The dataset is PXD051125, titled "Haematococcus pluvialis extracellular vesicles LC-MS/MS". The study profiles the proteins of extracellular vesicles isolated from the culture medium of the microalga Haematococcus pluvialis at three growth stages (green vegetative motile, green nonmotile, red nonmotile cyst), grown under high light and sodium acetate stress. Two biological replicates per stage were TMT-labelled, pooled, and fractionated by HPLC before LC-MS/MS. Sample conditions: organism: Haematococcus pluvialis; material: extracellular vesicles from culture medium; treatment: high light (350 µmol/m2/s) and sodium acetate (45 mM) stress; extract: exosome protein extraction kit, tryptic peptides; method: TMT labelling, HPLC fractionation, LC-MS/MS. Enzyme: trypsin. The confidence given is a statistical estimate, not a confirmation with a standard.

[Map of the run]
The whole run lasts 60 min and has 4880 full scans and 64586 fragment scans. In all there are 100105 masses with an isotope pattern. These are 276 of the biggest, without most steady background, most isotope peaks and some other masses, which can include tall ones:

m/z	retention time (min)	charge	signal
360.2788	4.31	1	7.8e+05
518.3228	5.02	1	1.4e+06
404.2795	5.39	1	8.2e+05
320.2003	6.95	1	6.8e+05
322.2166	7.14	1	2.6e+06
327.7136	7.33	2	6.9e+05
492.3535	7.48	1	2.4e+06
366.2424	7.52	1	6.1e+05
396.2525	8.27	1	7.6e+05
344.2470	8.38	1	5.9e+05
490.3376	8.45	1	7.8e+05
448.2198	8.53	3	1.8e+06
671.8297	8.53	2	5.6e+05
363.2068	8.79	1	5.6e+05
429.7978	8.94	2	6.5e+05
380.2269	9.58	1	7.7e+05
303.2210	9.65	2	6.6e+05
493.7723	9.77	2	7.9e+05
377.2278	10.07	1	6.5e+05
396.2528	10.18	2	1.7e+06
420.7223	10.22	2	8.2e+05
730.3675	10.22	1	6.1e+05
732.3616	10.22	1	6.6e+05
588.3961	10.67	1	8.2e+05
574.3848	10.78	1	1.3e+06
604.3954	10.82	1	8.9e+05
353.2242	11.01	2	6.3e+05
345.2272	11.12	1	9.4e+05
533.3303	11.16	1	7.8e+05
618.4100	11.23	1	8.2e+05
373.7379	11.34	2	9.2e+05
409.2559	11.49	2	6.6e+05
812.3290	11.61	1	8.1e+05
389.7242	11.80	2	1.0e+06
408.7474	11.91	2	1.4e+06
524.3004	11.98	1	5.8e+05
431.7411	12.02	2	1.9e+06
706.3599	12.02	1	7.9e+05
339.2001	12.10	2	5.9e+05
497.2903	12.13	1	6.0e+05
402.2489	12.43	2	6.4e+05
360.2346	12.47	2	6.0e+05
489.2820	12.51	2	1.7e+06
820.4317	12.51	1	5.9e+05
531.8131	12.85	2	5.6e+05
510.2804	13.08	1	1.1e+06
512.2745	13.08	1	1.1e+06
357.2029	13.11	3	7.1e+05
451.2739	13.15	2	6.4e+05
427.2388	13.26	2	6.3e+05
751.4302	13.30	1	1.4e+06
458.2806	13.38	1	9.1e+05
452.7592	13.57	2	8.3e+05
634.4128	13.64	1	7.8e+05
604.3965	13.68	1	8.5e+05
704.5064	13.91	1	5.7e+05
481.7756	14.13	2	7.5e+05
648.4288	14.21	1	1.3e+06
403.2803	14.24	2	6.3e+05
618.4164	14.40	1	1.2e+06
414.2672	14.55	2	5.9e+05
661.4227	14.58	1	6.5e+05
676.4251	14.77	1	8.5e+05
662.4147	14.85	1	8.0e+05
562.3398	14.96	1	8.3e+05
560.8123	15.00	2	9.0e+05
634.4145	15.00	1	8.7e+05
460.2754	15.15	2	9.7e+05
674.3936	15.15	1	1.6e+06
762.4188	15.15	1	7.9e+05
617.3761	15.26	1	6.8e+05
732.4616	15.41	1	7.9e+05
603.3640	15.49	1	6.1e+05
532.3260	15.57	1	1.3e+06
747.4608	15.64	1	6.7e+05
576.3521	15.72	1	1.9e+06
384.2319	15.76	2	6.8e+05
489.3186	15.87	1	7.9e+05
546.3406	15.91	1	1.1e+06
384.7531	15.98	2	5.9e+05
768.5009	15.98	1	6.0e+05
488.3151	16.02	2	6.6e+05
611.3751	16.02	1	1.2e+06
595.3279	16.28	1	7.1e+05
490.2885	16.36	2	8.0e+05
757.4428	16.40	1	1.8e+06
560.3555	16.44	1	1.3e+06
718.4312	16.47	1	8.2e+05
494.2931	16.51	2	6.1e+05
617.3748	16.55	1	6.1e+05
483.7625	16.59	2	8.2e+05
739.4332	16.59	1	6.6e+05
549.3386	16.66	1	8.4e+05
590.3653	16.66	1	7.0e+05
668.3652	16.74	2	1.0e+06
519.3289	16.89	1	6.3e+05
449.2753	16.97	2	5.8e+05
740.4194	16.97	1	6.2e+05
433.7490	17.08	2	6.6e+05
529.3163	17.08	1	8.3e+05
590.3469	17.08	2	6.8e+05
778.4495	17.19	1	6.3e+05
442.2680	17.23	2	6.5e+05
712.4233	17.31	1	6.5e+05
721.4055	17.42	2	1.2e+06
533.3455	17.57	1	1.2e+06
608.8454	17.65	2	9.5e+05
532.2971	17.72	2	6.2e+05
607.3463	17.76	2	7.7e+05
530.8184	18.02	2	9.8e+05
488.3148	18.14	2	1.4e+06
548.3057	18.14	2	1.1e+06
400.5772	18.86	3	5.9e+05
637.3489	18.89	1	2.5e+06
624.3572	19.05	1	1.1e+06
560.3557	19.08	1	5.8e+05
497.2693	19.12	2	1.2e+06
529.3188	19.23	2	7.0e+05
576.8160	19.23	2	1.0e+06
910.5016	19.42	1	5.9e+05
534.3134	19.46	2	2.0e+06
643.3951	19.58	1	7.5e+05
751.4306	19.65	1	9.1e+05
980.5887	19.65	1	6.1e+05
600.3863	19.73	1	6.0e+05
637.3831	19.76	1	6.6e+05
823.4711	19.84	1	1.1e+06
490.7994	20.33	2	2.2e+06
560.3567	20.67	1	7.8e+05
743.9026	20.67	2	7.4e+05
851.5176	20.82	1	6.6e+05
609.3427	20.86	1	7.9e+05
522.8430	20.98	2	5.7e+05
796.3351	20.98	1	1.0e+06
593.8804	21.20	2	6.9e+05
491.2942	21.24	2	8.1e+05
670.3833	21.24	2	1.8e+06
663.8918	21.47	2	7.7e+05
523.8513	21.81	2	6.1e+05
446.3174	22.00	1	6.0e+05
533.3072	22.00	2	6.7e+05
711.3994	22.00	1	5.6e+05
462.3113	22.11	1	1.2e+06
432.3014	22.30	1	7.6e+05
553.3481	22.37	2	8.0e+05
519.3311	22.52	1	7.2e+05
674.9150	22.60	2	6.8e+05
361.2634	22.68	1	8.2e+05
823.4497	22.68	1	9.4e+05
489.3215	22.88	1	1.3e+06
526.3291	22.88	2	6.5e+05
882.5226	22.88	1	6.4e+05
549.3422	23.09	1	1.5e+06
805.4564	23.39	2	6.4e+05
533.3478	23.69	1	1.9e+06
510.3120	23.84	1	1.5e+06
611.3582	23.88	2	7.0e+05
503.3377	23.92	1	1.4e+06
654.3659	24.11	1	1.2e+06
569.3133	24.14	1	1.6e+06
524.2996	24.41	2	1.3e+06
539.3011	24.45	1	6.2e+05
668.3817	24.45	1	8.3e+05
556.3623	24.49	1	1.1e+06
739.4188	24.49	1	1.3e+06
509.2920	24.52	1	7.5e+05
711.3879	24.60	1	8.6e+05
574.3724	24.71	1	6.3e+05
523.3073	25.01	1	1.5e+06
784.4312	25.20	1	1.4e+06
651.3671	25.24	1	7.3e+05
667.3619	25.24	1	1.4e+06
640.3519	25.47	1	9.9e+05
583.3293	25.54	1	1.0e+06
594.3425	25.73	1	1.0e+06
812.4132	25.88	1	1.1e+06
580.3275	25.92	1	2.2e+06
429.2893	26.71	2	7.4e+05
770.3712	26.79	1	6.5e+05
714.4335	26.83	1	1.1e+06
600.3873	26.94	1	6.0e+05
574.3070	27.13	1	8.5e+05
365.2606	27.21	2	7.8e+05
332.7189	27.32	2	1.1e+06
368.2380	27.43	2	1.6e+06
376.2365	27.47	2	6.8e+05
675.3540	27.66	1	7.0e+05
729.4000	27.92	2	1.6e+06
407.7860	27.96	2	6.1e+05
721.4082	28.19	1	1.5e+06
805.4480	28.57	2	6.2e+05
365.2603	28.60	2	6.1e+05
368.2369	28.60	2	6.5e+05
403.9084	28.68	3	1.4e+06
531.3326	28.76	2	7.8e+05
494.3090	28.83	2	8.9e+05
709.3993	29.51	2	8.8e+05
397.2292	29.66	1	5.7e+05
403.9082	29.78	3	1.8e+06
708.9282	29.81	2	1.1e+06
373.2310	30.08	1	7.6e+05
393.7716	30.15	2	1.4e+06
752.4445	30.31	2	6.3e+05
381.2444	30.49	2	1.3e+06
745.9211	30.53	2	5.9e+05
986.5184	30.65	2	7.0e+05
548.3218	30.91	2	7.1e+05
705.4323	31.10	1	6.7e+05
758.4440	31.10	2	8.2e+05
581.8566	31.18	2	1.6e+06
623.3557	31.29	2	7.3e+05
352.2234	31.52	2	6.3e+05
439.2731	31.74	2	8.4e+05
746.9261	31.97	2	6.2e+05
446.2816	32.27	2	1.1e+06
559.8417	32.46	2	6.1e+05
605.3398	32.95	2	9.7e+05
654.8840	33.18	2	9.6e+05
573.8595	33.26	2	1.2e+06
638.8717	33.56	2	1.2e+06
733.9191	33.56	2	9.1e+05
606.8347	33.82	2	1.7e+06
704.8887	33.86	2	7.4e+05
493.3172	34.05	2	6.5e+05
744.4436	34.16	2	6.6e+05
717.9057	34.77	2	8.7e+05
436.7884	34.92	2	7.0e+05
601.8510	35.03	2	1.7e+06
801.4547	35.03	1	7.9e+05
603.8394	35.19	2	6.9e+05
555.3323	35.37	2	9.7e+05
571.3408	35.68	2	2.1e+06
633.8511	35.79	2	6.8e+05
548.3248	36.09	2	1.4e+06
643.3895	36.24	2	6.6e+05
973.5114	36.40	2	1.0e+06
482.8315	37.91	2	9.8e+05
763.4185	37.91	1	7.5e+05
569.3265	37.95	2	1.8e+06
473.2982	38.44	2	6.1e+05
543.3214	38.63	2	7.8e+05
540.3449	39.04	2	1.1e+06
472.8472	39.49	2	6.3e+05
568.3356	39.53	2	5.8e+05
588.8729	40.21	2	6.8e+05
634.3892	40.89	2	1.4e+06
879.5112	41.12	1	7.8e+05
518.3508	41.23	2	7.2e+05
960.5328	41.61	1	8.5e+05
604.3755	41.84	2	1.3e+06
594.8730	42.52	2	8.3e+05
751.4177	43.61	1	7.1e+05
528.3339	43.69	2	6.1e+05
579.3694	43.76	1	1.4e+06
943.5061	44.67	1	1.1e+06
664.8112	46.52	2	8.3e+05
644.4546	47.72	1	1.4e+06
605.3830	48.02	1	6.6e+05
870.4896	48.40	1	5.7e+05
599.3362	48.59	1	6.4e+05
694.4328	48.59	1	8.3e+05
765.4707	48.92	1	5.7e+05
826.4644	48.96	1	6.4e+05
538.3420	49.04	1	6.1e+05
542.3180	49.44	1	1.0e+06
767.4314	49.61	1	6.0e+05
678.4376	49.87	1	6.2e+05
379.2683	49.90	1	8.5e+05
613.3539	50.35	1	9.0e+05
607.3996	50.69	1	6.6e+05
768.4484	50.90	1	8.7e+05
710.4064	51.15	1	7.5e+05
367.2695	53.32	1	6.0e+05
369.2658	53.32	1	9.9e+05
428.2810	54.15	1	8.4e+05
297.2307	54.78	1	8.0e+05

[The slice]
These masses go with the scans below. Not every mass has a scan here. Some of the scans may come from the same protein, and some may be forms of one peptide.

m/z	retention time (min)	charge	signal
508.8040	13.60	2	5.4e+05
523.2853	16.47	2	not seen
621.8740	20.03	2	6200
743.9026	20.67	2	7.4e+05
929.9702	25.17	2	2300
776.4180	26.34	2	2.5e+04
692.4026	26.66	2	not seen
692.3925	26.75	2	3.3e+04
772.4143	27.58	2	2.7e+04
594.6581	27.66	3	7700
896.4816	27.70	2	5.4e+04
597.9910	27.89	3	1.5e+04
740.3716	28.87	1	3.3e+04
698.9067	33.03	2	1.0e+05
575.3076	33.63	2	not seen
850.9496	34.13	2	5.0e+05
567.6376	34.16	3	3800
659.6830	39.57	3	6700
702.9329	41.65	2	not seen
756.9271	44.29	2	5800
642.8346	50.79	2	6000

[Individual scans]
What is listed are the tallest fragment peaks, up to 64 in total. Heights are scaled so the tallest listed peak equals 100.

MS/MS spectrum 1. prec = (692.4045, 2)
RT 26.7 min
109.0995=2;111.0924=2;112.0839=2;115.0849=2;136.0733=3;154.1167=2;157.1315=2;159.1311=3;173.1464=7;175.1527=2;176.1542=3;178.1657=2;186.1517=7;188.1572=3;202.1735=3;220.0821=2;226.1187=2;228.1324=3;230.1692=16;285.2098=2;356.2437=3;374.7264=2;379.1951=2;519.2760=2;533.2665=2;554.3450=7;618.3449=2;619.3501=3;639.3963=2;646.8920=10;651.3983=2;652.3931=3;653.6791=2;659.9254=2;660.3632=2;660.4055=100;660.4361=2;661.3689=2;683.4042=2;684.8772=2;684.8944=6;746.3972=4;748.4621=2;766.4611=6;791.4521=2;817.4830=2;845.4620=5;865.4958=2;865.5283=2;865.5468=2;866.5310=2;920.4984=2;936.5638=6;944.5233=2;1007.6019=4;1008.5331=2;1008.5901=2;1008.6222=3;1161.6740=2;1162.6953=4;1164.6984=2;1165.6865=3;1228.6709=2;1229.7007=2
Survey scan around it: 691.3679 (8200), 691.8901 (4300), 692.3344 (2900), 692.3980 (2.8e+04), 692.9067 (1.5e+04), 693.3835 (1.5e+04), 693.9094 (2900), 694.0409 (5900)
Assigned peaks:
766.4611,y4
865.5283,y5
936.5638,y6
1007.6019,y7
519.2760,b3
618.3449,b4
746.3972,b5
1008.5331,b7
554.3450,b4-64
845.4620,b6-64
660.4055,prec-64^2
136.0733,immonium Y
230.1692,whole tag
866.5310,y5 iso1
Candidates: {"[+229.1629]-M[+15.9949]AAVQYVK[+229.1629]": "90%"}

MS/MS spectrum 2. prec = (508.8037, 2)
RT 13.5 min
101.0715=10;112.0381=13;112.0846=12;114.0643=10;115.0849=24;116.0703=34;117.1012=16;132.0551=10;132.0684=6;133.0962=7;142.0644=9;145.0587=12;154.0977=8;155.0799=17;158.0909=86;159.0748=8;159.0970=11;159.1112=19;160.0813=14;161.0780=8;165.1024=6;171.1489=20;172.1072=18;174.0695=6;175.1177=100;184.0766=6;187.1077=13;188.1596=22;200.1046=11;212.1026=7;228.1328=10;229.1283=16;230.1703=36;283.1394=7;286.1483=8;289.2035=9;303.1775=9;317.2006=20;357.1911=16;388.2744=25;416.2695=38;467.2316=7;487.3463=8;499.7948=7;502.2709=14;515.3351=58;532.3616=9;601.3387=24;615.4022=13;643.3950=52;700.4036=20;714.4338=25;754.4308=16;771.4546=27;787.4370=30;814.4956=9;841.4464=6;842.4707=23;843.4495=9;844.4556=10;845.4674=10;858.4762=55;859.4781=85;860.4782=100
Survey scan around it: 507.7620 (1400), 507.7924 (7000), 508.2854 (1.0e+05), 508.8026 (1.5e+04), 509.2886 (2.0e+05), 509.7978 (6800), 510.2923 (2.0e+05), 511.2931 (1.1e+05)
Assigned peaks:
175.1177,y1
303.1775,y3
502.2709,y5
601.3387,y6
700.4036,y7
317.2006,b1
416.2695,b2
515.3351,b3
643.3950,b4
714.4338,b5
771.4546,b6
158.0909,y1-17
229.1283,y2-17
286.1483,y3-17
357.1911,y4-17
754.4308,b6-17
289.2035,a1
388.2744,a2
487.3463,a3
615.4022,a4
499.7948,prec-18^2
228.1328,VQ internal
101.0715,immonium Q
230.1703,whole tag
Candidates: {"[+229.1629]-SVVQAGAR": "99%"}

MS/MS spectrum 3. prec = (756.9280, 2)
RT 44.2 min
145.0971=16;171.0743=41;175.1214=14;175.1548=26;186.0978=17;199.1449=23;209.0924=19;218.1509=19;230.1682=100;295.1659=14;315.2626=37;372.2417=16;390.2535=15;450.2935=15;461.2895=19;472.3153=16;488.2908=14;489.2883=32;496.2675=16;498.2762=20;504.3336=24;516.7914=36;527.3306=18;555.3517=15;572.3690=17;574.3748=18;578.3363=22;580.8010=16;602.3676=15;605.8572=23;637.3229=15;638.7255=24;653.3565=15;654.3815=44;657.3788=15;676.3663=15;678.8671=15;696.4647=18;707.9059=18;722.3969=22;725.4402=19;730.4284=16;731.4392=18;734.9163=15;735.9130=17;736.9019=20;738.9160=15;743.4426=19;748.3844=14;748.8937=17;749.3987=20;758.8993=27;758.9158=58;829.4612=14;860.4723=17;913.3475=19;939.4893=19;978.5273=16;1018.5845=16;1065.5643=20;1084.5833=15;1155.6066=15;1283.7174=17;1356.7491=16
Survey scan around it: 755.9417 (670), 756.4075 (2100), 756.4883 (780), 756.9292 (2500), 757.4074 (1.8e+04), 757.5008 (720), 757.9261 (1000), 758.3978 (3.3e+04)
Assigned peaks:
654.3815,y3
489.2883,b3
602.3676,b4
730.4284,b5
390.2535,a2
461.2895,a3
574.3748,a4
230.1682,whole tag
Candidates: {"[+229.1629]-STAIQEMFK[+229.1629]": "35%"}

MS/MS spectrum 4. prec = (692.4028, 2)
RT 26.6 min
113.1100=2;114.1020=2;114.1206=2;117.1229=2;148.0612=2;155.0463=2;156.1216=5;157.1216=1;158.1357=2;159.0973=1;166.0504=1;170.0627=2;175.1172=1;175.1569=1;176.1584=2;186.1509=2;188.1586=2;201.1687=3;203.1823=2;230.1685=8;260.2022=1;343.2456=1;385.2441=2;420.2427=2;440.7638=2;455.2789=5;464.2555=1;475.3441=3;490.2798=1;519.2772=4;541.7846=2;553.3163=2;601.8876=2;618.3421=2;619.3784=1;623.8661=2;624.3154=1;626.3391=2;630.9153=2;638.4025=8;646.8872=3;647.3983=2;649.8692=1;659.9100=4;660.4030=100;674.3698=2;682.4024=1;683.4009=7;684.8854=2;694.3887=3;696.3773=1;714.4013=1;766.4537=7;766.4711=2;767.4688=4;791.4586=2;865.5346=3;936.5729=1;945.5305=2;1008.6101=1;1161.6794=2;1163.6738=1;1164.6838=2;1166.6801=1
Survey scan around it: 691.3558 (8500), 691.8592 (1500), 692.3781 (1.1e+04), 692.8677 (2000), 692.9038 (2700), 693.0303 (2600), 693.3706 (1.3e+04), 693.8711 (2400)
Same precursor as scan 1 and at about the same time. Shared peaks include scan 1's b3, b4, y4, y5 and y6.
Assigned peaks:
475.3441,y2
638.4025,y3
766.4711,y4
865.5346,y5
936.5729,y6
519.2772,b3
618.3421,b4
455.2789,b3-64
420.2427,a2
683.4009,prec-18^2
230.1685,whole tag
Candidates: {"[+229.1629]-M[+15.9949]AAVQYVK[+229.1629]": "70%"}

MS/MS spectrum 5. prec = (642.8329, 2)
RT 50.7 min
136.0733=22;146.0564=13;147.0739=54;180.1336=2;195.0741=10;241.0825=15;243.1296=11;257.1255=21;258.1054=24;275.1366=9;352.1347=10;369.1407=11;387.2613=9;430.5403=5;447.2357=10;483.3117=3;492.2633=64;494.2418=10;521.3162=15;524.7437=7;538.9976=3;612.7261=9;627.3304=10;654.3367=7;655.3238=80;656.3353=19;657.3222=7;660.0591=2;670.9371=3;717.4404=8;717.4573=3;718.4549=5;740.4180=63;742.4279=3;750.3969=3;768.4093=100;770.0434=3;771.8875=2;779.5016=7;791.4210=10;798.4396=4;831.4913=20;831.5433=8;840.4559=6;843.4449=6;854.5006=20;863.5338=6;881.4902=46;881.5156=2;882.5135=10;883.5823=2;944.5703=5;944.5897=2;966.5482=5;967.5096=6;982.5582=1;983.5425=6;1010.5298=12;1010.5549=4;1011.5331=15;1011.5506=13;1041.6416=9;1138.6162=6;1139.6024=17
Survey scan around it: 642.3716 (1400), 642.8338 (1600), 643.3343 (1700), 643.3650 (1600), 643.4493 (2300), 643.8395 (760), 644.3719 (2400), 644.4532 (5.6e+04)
Assigned peaks:
147.0739,y1
275.1366,y2
492.2633,b2
655.3238,b3
768.4093,b4
881.4902,b5
1010.5298,b6
258.1054,y2-17
750.3969,b4-18
627.3304,a3
740.4180,a4
136.0733,immonium Y
1011.5331,b6 iso1
Candidates: {"[+229.1629]-FDYILEQQ": "98%"}

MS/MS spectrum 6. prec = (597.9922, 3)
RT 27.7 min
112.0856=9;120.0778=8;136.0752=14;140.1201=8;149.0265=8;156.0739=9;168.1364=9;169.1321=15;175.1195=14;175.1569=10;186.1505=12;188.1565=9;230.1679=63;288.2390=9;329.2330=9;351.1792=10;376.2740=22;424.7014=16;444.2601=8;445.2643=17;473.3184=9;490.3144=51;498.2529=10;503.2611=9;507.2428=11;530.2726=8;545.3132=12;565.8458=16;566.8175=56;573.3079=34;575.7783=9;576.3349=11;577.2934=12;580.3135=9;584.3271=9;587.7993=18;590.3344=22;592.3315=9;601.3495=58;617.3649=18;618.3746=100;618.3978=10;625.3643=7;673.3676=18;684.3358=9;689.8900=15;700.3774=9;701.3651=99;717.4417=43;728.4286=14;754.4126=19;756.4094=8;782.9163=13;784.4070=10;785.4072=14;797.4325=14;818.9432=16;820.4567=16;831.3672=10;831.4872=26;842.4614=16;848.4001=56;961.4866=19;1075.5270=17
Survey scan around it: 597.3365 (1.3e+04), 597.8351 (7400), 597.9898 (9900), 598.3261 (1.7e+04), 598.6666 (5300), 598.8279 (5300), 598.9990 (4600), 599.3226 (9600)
Assigned peaks:
376.2740,y1
490.3144,y2
618.3746,y3
717.4417,y4
831.4872,y5
329.2330,b1
444.2601,b2
573.3079,b3
701.3651,b4
848.4001,b5
961.4866,b6
1075.5270,b7
601.3495,y3-17
684.3358,b4-17
831.3672,b5-17
545.3132,a3
673.3676,a4
230.1679,whole tag
Candidates: {"[+229.1629]-VDEQM[+15.9949]LNVQNK[+229.1629]": "99%"}

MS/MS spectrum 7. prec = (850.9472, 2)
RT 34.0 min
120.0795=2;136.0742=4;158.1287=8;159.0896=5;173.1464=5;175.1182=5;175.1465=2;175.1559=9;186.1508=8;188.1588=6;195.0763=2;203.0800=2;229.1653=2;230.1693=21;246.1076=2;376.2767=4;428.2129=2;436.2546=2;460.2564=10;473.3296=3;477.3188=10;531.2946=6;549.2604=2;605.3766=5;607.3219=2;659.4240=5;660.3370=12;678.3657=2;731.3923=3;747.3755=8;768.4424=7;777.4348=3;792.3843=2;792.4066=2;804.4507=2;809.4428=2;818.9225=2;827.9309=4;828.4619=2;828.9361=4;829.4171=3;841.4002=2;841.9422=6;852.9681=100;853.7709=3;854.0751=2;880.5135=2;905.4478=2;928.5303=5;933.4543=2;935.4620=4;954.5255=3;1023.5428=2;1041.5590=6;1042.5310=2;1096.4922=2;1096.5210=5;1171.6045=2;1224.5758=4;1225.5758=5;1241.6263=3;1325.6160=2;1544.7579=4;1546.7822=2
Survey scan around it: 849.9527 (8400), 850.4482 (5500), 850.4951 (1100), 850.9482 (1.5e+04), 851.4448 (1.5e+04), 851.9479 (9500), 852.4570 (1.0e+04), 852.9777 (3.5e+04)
Assigned peaks:
376.2767,y1
477.3188,y2
605.3766,y3
768.4424,y4
954.5255,y5
1041.5590,y6
1241.6263,y8
460.2564,b2
531.2946,b3
660.3370,b4
747.3755,b5
933.4543,b6
1096.5210,b7
1224.5758,b8
1325.6160,b9
1023.5428,y6-18
905.4478,a6
841.9422,prec-18^2
136.0742,immonium Y
159.0896,immonium W
230.1693,whole tag
1225.5758,b8 iso1
Candidates: {"[+229.1629]-TEAESWYQTK[+229.1629]": "99%"}

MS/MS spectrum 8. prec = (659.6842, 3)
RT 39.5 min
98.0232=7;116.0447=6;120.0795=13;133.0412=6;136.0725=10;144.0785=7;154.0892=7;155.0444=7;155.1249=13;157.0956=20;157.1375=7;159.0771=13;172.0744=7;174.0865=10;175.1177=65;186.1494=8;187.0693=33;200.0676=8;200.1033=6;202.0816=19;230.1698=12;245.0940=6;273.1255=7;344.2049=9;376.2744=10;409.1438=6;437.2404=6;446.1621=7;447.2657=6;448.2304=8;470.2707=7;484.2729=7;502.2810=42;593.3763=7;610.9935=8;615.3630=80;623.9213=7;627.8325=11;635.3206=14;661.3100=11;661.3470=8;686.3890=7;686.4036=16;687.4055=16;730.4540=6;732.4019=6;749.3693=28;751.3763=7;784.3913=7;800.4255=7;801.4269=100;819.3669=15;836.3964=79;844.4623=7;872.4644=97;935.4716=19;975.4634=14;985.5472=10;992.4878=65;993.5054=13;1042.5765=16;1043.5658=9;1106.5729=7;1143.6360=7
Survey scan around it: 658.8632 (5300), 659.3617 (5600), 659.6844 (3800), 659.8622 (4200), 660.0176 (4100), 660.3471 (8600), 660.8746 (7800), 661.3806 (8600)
Assigned peaks:
175.1177,y1
635.3206,y5
749.3693,y6
836.3964,y7
935.4716,y8
992.4878,y9
502.2810,b3
615.3630,b4
686.4036,b5
801.4269,b6
872.4644,b7
985.5472,b8
1042.5765,b9
819.3669,y7-17
975.4634,y9-17
484.2729,b3-18
784.3913,b6-17
157.0956,GV internal
159.0771,TG internal
174.0865,SN-28 internal
187.0693,AD internal
200.1033,AQ internal
202.0816,SN internal
120.0795,immonium F
230.1698,whole tag
Candidates: {"[+229.1629]-NTGLADAIGVSNFNAQR": "99%"}

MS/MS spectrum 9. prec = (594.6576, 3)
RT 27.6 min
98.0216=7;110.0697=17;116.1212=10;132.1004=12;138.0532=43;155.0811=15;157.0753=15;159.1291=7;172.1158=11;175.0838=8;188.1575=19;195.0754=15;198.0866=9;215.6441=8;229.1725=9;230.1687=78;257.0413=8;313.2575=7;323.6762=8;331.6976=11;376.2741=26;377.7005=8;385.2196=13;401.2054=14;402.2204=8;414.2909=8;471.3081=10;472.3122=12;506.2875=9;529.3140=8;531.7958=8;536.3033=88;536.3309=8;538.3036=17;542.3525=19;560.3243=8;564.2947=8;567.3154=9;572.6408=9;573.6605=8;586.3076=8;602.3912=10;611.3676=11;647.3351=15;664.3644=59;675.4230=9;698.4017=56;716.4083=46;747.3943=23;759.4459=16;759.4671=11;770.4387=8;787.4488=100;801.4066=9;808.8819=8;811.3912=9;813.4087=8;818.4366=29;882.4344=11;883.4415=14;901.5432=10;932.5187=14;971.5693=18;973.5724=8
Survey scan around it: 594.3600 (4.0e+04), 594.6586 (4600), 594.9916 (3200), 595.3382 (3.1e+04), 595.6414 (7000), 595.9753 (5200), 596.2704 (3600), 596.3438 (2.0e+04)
Assigned peaks:
376.2741,y1
536.3033,y2
664.3644,y3
811.3912,y4
882.4344,y5
414.2909,b2
471.3081,b3
542.3525,b4
716.4083,b6
787.4488,b7
971.5693,b9
647.3351,y3-17
747.3943,y4-64
818.4366,y5-64
611.3676,b5-18
698.4017,b6-18
230.1687,whole tag
Candidates: {"[+229.1629]-AIGASSAIAM[+15.9949]QC[+57.0215]K[+229.1629]": "99%"}

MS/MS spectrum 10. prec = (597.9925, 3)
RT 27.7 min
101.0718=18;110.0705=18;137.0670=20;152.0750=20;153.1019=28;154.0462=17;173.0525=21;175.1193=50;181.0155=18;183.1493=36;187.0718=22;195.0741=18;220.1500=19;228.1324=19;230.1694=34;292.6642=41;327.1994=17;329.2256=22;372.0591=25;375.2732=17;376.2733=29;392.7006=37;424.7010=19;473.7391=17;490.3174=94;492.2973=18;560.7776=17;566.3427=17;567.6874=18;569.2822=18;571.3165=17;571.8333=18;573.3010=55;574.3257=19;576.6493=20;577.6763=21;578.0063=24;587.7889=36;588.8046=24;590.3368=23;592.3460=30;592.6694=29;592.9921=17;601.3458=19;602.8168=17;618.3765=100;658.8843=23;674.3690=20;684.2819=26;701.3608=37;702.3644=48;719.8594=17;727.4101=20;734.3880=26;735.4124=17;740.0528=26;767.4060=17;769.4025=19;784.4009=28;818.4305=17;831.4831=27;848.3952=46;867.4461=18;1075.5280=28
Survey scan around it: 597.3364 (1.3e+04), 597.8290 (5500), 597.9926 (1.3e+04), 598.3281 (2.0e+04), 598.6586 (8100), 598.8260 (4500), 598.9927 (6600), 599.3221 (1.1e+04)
Same precursor as scan 6 and at about the same time. The peaks in common include scan 6's b3, b4, b5, b7, y1, y2, y3 and y5.
Assigned peaks:
376.2733,y1
490.3174,y2
618.3765,y3
831.4831,y5
573.3010,b3
701.3608,b4
848.3952,b5
1075.5280,b7
601.3458,y3-17
784.4009,b5-64
327.1994,LNV internal
101.0718,immonium Q
230.1694,whole tag
Candidates: {"[+229.1629]-VDEQM[+15.9949]LNVQNK[+229.1629]": "99%"}

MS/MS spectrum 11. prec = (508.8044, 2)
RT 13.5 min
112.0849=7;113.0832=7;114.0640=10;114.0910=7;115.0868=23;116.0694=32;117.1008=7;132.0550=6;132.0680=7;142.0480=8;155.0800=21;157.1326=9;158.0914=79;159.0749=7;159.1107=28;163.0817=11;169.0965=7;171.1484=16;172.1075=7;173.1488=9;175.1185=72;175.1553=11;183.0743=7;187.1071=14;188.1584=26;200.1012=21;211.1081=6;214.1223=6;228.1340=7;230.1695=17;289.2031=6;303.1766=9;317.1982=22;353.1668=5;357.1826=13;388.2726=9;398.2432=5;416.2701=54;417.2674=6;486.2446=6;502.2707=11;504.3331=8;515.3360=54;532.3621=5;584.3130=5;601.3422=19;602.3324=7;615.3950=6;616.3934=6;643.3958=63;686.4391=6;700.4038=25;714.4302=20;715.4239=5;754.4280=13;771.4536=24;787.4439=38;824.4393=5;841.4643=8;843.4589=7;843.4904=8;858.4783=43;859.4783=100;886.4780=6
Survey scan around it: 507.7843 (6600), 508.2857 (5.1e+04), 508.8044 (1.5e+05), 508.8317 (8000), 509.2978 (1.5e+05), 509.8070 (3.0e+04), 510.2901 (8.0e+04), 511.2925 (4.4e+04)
Same precursor as scan 2 and at about the same time. Recurring here: that scan's b4, b5, b6, y1, y3, y5, y6 and y7.
Assigned peaks:
175.1185,y1
303.1766,y3
502.2707,y5
601.3422,y6
700.4038,y7
317.1982,b1
416.2701,b2
515.3360,b3
643.3958,b4
714.4302,b5
771.4536,b6
158.0914,y1-17
357.1826,y4-17
584.3130,y6-17
754.4280,b6-17
289.2031,a1
388.2726,a2
686.4391,a5
172.1075,QA-28 internal
200.1012,QA internal
228.1340,VQ internal
112.0849,immonium R-17
230.1695,whole tag
Candidates: {"[+229.1629]-SVVQAGAR": "99%"}

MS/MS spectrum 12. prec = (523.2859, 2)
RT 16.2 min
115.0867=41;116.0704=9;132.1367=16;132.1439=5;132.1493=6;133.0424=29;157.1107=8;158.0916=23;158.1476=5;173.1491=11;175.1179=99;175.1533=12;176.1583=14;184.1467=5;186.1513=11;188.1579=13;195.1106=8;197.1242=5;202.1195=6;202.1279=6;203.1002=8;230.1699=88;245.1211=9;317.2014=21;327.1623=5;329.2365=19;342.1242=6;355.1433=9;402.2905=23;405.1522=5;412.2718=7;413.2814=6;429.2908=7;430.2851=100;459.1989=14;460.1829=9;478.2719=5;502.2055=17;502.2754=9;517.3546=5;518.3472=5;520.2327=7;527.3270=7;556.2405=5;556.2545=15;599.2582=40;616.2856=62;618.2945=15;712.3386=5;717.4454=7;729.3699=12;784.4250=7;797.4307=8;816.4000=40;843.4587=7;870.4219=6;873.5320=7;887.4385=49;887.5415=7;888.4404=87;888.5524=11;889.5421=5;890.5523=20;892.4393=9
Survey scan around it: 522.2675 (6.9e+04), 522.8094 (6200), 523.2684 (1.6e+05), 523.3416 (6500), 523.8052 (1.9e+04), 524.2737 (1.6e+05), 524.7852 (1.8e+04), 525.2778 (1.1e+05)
Assigned peaks:
175.1179,y1
616.2856,y5
729.3699,y6
317.2014,b1
430.2851,b2
784.4250,b5
158.0916,y1-17
245.1211,y2-17
405.1522,y3-17
502.2055,y4-17
599.2582,y5-17
712.3386,y6-17
412.2718,b2-18
402.2905,a2
355.1433,PPC[+57.0215] internal
133.0424,immonium C(cam)
230.1699,whole tag
Candidates: {"[+229.1629]-SLPPC[+57.0215]SR": "35%"}

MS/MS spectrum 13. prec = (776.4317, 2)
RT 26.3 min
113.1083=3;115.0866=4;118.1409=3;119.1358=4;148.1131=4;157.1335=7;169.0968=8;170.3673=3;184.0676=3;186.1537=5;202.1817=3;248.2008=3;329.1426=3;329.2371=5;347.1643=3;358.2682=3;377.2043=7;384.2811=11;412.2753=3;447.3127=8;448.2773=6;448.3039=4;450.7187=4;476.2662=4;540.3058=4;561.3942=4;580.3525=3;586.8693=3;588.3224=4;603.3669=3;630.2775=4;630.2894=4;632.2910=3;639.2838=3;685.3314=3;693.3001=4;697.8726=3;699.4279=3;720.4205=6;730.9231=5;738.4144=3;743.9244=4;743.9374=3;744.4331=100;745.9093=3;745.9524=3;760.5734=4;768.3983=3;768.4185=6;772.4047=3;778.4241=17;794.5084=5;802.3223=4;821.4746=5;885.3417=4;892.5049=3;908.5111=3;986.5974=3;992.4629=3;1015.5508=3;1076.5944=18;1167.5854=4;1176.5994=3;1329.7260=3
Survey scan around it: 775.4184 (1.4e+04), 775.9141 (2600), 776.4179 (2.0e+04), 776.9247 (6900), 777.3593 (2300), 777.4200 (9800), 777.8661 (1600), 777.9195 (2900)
Assigned peaks:
447.3127,y2
720.4205,y4
821.4746,y5
908.5111,y6
1076.5944,y8
377.2043,b1
476.2662,b2
992.4629,b7
1176.5994,b9
412.2753,b2-64
448.2773,a2
744.4331,prec-64^2
Candidates: {"[+229.1629]-M[+15.9949]VPASTC[+57.0215]IAK[+229.1629]": "99%"}

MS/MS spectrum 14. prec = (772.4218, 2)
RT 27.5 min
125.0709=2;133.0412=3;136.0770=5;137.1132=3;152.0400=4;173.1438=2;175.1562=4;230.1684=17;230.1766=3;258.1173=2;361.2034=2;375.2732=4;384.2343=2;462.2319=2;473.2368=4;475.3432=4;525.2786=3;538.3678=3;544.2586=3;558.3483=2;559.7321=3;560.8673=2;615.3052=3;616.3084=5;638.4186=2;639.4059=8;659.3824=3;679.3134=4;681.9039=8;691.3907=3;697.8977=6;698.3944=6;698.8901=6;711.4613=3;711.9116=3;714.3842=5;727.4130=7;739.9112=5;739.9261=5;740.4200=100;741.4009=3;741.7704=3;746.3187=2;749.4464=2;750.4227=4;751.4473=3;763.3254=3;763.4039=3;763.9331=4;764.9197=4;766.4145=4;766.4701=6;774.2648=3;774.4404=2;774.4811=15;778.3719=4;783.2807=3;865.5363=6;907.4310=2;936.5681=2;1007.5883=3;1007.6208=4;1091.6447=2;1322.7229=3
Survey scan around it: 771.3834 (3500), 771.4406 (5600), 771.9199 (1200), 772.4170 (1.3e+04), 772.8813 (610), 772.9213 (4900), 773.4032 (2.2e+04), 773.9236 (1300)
Compared with scan 1, this peptide measures about 160.03 Da heavier. Recurring here: scan 1's y4, y5, y6 and y7. Moved by the same mass: that scan's b3 to 679.3134 (b4 here), b4 to 778.3719 (b5 here).
Assigned peaks:
475.3432,y2
638.4186,y3
766.4701,y4
865.5363,y5
936.5681,y6
1007.6208,y7
679.3134,b4
778.3719,b5
749.4464,y4-17
473.2368,b2-64
714.3842,b5-64
763.4039,prec-18^2
136.0770,immonium Y
Candidates: {"[+229.1629]-C[+57.0215]M[+15.9949]AAVQYVK[+229.1629]": "85%"}

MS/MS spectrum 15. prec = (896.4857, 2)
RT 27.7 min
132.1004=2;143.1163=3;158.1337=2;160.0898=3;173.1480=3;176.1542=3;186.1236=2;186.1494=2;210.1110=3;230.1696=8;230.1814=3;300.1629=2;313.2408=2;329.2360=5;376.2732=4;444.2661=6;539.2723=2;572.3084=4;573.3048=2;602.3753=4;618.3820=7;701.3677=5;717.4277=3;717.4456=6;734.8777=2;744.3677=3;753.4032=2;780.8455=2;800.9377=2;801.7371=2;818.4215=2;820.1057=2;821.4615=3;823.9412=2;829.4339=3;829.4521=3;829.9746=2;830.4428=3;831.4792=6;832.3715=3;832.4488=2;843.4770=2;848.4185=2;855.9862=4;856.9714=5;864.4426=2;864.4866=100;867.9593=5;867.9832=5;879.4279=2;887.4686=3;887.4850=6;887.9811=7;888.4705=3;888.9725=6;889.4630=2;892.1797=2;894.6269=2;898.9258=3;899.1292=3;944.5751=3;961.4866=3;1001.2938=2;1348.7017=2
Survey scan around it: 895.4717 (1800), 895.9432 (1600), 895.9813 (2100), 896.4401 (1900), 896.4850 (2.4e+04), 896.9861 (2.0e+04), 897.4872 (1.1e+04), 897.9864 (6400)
The same neutral mass as scan 10, in a different charge state and at about the same time. The peaks in common include that scan's b3, b4, y1, y3 and y5.
Assigned peaks:
376.2732,y1
618.3820,y3
717.4456,y4
831.4792,y5
944.5751,y6
1348.7017,y9
329.2360,b1
444.2661,b2
573.3048,b3
701.3677,b4
848.4185,b5
961.4866,b6
864.4866,prec-64^2
887.4850,prec-18^2
887.9811,prec-17^2
230.1696,whole tag
Candidates: {"[+229.1629]-VDEQM[+15.9949]LNVQNK[+229.1629]": "99%"}

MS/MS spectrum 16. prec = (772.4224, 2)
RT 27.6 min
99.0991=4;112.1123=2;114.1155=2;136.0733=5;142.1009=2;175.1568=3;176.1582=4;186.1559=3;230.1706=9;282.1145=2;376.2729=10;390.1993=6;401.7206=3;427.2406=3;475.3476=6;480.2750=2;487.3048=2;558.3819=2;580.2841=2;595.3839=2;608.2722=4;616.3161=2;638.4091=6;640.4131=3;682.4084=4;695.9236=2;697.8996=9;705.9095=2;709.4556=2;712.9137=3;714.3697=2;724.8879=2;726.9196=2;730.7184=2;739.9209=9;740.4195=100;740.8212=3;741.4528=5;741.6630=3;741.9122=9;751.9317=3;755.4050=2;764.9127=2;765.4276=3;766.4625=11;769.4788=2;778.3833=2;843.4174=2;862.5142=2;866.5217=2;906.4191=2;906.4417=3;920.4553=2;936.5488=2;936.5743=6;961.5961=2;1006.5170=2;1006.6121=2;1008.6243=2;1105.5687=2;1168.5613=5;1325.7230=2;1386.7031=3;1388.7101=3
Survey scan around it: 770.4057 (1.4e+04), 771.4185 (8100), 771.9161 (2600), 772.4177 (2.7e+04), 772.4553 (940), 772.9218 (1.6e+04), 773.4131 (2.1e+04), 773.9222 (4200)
Same precursor as scan 14 and at about the same time. Shared peaks include scan 14's b5, y2, y3, y4 and y6.
Assigned peaks:
376.2729,y1
475.3476,y2
638.4091,y3
766.4625,y4
936.5743,y6
390.1993,b1
608.2722,b3
778.3833,b5
906.4417,b6
1168.5613,b8
580.2841,a3
740.4195,prec-64^2
136.0733,immonium Y
230.1706,whole tag
Candidates: {"[+229.1629]-C[+57.0215]M[+15.9949]AAVQYVK[+229.1629]": "99%"}

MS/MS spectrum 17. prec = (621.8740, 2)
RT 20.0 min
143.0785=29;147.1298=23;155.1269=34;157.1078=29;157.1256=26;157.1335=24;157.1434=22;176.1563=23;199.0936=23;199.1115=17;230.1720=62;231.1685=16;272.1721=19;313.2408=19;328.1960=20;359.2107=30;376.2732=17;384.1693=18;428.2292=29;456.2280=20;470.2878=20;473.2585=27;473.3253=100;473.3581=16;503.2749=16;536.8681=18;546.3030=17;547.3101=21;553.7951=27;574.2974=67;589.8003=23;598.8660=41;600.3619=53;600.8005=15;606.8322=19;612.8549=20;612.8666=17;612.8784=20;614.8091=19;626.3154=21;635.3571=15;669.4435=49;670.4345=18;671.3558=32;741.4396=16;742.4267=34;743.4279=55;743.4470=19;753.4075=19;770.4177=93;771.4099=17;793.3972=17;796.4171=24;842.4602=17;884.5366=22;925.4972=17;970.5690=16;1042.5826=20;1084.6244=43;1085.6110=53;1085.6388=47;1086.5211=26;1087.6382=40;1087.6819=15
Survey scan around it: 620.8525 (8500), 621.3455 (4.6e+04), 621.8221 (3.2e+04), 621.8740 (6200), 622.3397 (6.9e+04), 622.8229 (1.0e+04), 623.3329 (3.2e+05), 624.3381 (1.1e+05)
Assigned peaks:
376.2732,y1
473.3253,y2
669.4435,y4
884.5366,y6
359.2107,b1
473.2585,b2
574.2974,b3
671.3558,b4
770.4177,b5
456.2280,b2-17
546.3030,a3
742.4267,a5
612.8666,prec-18^2
Candidates: {"[+229.1629]-ENTPVPK[+229.1629]": "99%"}

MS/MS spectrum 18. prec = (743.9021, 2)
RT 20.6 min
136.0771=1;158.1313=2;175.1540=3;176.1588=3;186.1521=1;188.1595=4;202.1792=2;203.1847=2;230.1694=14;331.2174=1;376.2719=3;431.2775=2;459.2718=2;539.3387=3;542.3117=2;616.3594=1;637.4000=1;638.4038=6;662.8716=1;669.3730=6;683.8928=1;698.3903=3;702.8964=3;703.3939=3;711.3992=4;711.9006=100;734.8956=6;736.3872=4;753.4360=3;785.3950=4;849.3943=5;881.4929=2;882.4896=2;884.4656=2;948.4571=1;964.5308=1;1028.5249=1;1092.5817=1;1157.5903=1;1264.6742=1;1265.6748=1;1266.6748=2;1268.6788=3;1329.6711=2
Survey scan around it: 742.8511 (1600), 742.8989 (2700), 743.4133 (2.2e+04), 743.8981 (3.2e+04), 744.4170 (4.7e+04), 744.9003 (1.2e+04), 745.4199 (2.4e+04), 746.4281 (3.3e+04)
Assigned peaks:
376.2719,y1
539.3387,y2
638.4038,y3
753.4360,y4
881.4929,y5
1028.5249,y6
331.2174,b1
459.2718,b2
849.3943,b5
948.4571,b6
964.5308,y6-64
1092.5817,y7-64
542.3117,b3-64
785.3950,b5-64
884.4656,b6-64
431.2775,a2
711.9006,prec-64^2
734.8956,prec-18^2
136.0771,immonium Y
230.1694,whole tag
882.4896,y5 iso1
Candidates: {"[+229.1629]-TQM[+15.9949]QDVYK[+229.1629]": "99%"}

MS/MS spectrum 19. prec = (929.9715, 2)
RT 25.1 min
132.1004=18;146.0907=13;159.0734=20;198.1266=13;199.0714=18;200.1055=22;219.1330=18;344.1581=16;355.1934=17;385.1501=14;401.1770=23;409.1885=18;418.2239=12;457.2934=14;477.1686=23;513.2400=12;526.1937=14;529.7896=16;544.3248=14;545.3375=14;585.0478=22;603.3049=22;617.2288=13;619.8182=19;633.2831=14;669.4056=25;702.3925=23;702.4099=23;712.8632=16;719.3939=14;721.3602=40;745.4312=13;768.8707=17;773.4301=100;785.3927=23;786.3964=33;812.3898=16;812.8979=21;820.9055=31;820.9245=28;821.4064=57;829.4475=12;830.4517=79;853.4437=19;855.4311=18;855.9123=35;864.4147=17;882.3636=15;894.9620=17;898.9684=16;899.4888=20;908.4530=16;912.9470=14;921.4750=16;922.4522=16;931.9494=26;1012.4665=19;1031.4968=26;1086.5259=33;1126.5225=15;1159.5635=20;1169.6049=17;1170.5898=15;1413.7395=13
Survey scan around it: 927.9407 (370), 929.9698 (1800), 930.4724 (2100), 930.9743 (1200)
Assigned peaks:
132.1004,y1
219.1330,y2
418.2239,y4
603.3049,y6
457.2934,b2
544.3248,b3
702.3925,b5
773.4301,b6
830.4517,b7
1169.6049,b11
1012.4665,y11-17
745.4312,a6
401.1770,QSGQ internal
Candidates: {"[+229.1629]-VQSSAAGPGGQSGQQASI": "99%"}

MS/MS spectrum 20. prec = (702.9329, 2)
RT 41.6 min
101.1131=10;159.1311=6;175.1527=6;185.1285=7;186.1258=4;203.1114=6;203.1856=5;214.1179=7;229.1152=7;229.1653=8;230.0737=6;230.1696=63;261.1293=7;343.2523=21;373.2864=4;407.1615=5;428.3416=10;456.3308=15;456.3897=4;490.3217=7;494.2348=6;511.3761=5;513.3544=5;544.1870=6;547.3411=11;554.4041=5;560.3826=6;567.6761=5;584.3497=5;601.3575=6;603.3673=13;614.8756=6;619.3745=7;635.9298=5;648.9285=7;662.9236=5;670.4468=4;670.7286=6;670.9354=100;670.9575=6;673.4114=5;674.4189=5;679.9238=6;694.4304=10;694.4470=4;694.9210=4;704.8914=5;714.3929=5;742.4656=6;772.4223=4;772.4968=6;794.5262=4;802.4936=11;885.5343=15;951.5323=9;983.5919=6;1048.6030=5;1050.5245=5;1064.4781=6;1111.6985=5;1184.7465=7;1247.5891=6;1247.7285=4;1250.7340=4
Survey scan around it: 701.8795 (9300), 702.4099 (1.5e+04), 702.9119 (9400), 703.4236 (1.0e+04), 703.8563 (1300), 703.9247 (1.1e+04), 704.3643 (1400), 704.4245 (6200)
Assigned peaks:
490.3217,y2
547.3411,y3
802.4936,y6
343.2523,b1
456.3308,b2
603.3673,b3
674.4189,b4
601.3575,y4-17
885.5343,y7-64
794.5262,b6-64
428.3416,a2
670.9354,prec-64^2
694.4304,prec-17^2
230.1696,whole tag
Candidates: {"[+229.1629]-LIM[+15.9949]ALAGNK[+229.1629]": "99%"}

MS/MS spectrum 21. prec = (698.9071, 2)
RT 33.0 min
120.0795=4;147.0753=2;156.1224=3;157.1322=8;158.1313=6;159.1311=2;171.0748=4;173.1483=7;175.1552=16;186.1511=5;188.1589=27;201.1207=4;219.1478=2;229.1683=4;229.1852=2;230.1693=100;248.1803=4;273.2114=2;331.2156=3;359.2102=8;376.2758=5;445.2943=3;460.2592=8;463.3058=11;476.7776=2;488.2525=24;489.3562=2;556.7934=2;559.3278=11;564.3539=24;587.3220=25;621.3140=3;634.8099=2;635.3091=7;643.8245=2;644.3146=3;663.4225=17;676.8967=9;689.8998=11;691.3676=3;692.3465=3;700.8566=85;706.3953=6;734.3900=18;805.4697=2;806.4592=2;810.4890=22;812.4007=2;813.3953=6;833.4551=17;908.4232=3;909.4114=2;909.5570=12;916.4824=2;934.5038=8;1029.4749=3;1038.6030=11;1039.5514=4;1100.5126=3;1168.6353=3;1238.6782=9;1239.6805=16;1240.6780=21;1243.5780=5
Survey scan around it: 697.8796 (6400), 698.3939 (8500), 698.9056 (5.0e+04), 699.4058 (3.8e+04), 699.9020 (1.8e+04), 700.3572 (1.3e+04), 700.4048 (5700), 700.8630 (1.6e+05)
Assigned peaks:
376.2758,y1
463.3058,y2
564.3539,y3
663.4225,y4
810.4890,y5
909.5570,y6
1038.6030,y7
359.2102,b1
488.2525,b2
587.3220,b3
734.3900,b4
833.4551,b5
934.5038,b6
445.2943,y2-18
331.2156,a1
460.2592,a2
559.3278,a3
706.3953,a4
689.8998,prec-18^2
120.0795,immonium F
230.1693,whole tag
Candidates: {"[+229.1629]-EEVFVTSK[+229.1629]": "99%"}

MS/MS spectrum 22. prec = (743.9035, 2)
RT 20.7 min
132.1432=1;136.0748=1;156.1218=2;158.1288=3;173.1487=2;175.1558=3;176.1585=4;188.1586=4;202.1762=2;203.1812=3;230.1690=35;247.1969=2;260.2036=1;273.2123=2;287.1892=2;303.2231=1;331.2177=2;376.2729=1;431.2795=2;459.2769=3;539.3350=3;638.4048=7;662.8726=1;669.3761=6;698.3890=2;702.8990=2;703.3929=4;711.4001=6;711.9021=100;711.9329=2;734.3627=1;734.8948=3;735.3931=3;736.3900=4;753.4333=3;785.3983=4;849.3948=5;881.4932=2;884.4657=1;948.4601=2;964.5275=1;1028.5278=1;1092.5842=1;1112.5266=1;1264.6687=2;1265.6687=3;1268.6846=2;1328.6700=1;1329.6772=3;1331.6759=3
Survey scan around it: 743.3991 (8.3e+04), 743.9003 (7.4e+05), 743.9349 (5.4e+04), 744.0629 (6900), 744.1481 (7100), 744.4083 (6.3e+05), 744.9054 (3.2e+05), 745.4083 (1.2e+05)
The same precursor as scan 18 and at about the same time. Recurring here: scan 18's b5, b6, y1, y2, y3, y4, y5 and y6.
Assigned peaks:
376.2729,y1
539.3350,y2
638.4048,y3
753.4333,y4
881.4932,y5
1028.5278,y6
331.2177,b1
459.2769,b2
734.3627,b4
849.3948,b5
948.4601,b6
964.5275,y6-64
1092.5842,y7-64
785.3983,b5-64
884.4657,b6-64
303.2231,a1
431.2795,a2
711.9021,prec-64^2
734.8948,prec-18^2
735.3931,prec-17^2
136.0748,immonium Y
230.1690,whole tag
Candidates: {"[+229.1629]-TQM[+15.9949]QDVYK[+229.1629]": "99%"}

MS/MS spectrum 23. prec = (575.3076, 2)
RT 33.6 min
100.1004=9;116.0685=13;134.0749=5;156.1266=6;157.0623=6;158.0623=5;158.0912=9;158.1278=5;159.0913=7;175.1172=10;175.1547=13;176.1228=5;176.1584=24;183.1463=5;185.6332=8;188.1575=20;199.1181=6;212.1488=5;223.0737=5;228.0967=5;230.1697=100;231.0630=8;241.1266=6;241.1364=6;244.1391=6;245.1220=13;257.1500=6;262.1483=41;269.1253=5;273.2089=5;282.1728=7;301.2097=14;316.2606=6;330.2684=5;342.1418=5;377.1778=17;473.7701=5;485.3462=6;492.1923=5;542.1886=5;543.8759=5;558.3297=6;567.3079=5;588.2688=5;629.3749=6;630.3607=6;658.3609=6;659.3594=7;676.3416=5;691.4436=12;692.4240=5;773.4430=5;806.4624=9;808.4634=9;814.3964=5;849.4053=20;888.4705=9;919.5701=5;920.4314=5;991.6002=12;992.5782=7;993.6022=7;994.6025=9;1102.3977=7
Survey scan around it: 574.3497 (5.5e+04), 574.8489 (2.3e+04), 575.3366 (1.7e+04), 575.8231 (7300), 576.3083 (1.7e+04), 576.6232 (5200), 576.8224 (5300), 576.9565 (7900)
Assigned peaks:
175.1172,y1
262.1483,y2
377.1778,y3
849.4053,y7
301.2097,b1
773.4430,b5
888.4705,b6
158.0912,y1-17
244.1391,y2-18
245.1220,y2-17
273.2089,a1
588.2688,PLFN[+0.9840]D internal
230.1697,whole tag
Candidates: {"[+229.1629]-APLFN[+0.9840]DSR": "95%"}

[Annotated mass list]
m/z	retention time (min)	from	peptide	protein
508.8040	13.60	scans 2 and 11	[+229.1629]-SVVQAGAR	Acetohydroxy-acid reductoisomerase (A0A699ZA77)
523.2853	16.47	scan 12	[+229.1629]-SLPPC[+57.0215]SR (only a guess)	ABC transporter domain-containing protein (A0A699YHH0), if the peptide is right
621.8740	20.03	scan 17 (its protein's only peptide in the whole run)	[+229.1629]-ENTPVPK[+229.1629]	Uncharacterized protein (A0A6A0AKT6) (rests on one peptide)
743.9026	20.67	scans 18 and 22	[+229.1629]-TQM[+15.9949]QDVYK[+229.1629]	ABC transporter domain-containing protein (A0A699YHH0)
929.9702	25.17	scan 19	[+229.1629]-VQSSAAGPGGQSGQQASI	Ras-related protein RHN1 (A0A699Z7E8)
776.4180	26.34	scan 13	[+229.1629]-M[+15.9949]VPASTC[+57.0215]IAK[+229.1629]	ABC transporter domain-containing protein (A0A699YHH0)
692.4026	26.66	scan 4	[+229.1629]-M[+15.9949]AAVQYVK[+229.1629] (uncertain)	Peptidase A1 domain-containing protein (A0A6A0A108), if the peptide is right
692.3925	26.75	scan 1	[+229.1629]-M[+15.9949]AAVQYVK[+229.1629]	Peptidase A1 domain-containing protein (A0A6A0A108)
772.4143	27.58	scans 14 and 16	[+229.1629]-C[+57.0215]M[+15.9949]AAVQYVK[+229.1629]	Peptidase A1 domain-containing protein (A0A6A0A108)
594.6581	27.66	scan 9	[+229.1629]-AIGASSAIAM[+15.9949]QC[+57.0215]K[+229.1629]	Peptidase A1 domain-containing protein (A0A6A0A108)
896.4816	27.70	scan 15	[+229.1629]-VDEQM[+15.9949]LNVQNK[+229.1629]	Tubulin beta chain (A0A699ZQE8)
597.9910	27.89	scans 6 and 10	[+229.1629]-VDEQM[+15.9949]LNVQNK[+229.1629]	Tubulin beta chain (A0A699ZQE8)
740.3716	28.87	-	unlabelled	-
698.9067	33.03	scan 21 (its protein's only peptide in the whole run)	[+229.1629]-EEVFVTSK[+229.1629]	Low CO2-induced aldose reductase (A0A699ZY83) (rests on one peptide)
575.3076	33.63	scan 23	[+229.1629]-APLFN[+0.9840]DSR	NADP-dependent oxidoreductase domain-containing protein (A0A699YR50)
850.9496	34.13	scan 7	[+229.1629]-TEAESWYQTK[+229.1629]	KRT5 of Homo sapiens (or a close relative), a contaminant
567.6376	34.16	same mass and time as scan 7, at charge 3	[+229.1629]-TEAESWYQTK[+229.1629]	KRT5 of Homo sapiens (or a close relative), a contaminant
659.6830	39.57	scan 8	[+229.1629]-NTGLADAIGVSNFNAQR	NADP-dependent oxidoreductase domain-containing protein (A0A699YR50)
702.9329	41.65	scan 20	[+229.1629]-LIM[+15.9949]ALAGNK[+229.1629]	Ras-related protein RHN1 (A0A699Z7E8)
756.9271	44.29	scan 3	[+229.1629]-STAIQEMFK[+229.1629] (only a guess)	Tubulin beta chain (A0A699ZQE8), if the peptide is right
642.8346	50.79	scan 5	[+229.1629]-FDYILEQQ	Acetohydroxy-acid reductoisomerase (A0A699ZA77)

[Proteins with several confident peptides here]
- Scans 1, 9, 14 and 16: 3 peptides of Peptidase A1 domain-containing protein (HaLaN_23012, A0A6A0A108, Haematococcus lacustris). These scans cover residues 35-47 and 135-143 of its 259 residues. Scan 4 may belong here too.
- Scans 2, 5 and 11: 2 peptides of Acetohydroxy-acid reductoisomerase (HaLaN_16531, A0A699ZA77, Haematococcus lacustris). These scans cover residues 348-355 and 459-466 of its 488 residues.
- Scans 8 and 23: 2 peptides of NADP-dependent oxidoreductase domain-containing protein (HaLaN_04350, A0A699YR50, Haematococcus lacustris). These scans cover residues 88-104 and 176-183 of its 267 residues.
- Scans 13, 18 and 22: 2 peptides of ABC transporter domain-containing protein (HaLaN_00946, A0A699YHH0, Haematococcus lacustris). These scans cover residues 71-80 and 603-610 of its 640 residues. Scan 12 may belong here too.
- Scans 19 and 20: 2 peptides of Ras-related protein RHN1 (HaLaN_15366, A0A699Z7E8, Haematococcus lacustris). These scans cover residues 99-107 and 157-174 of its 292 residues.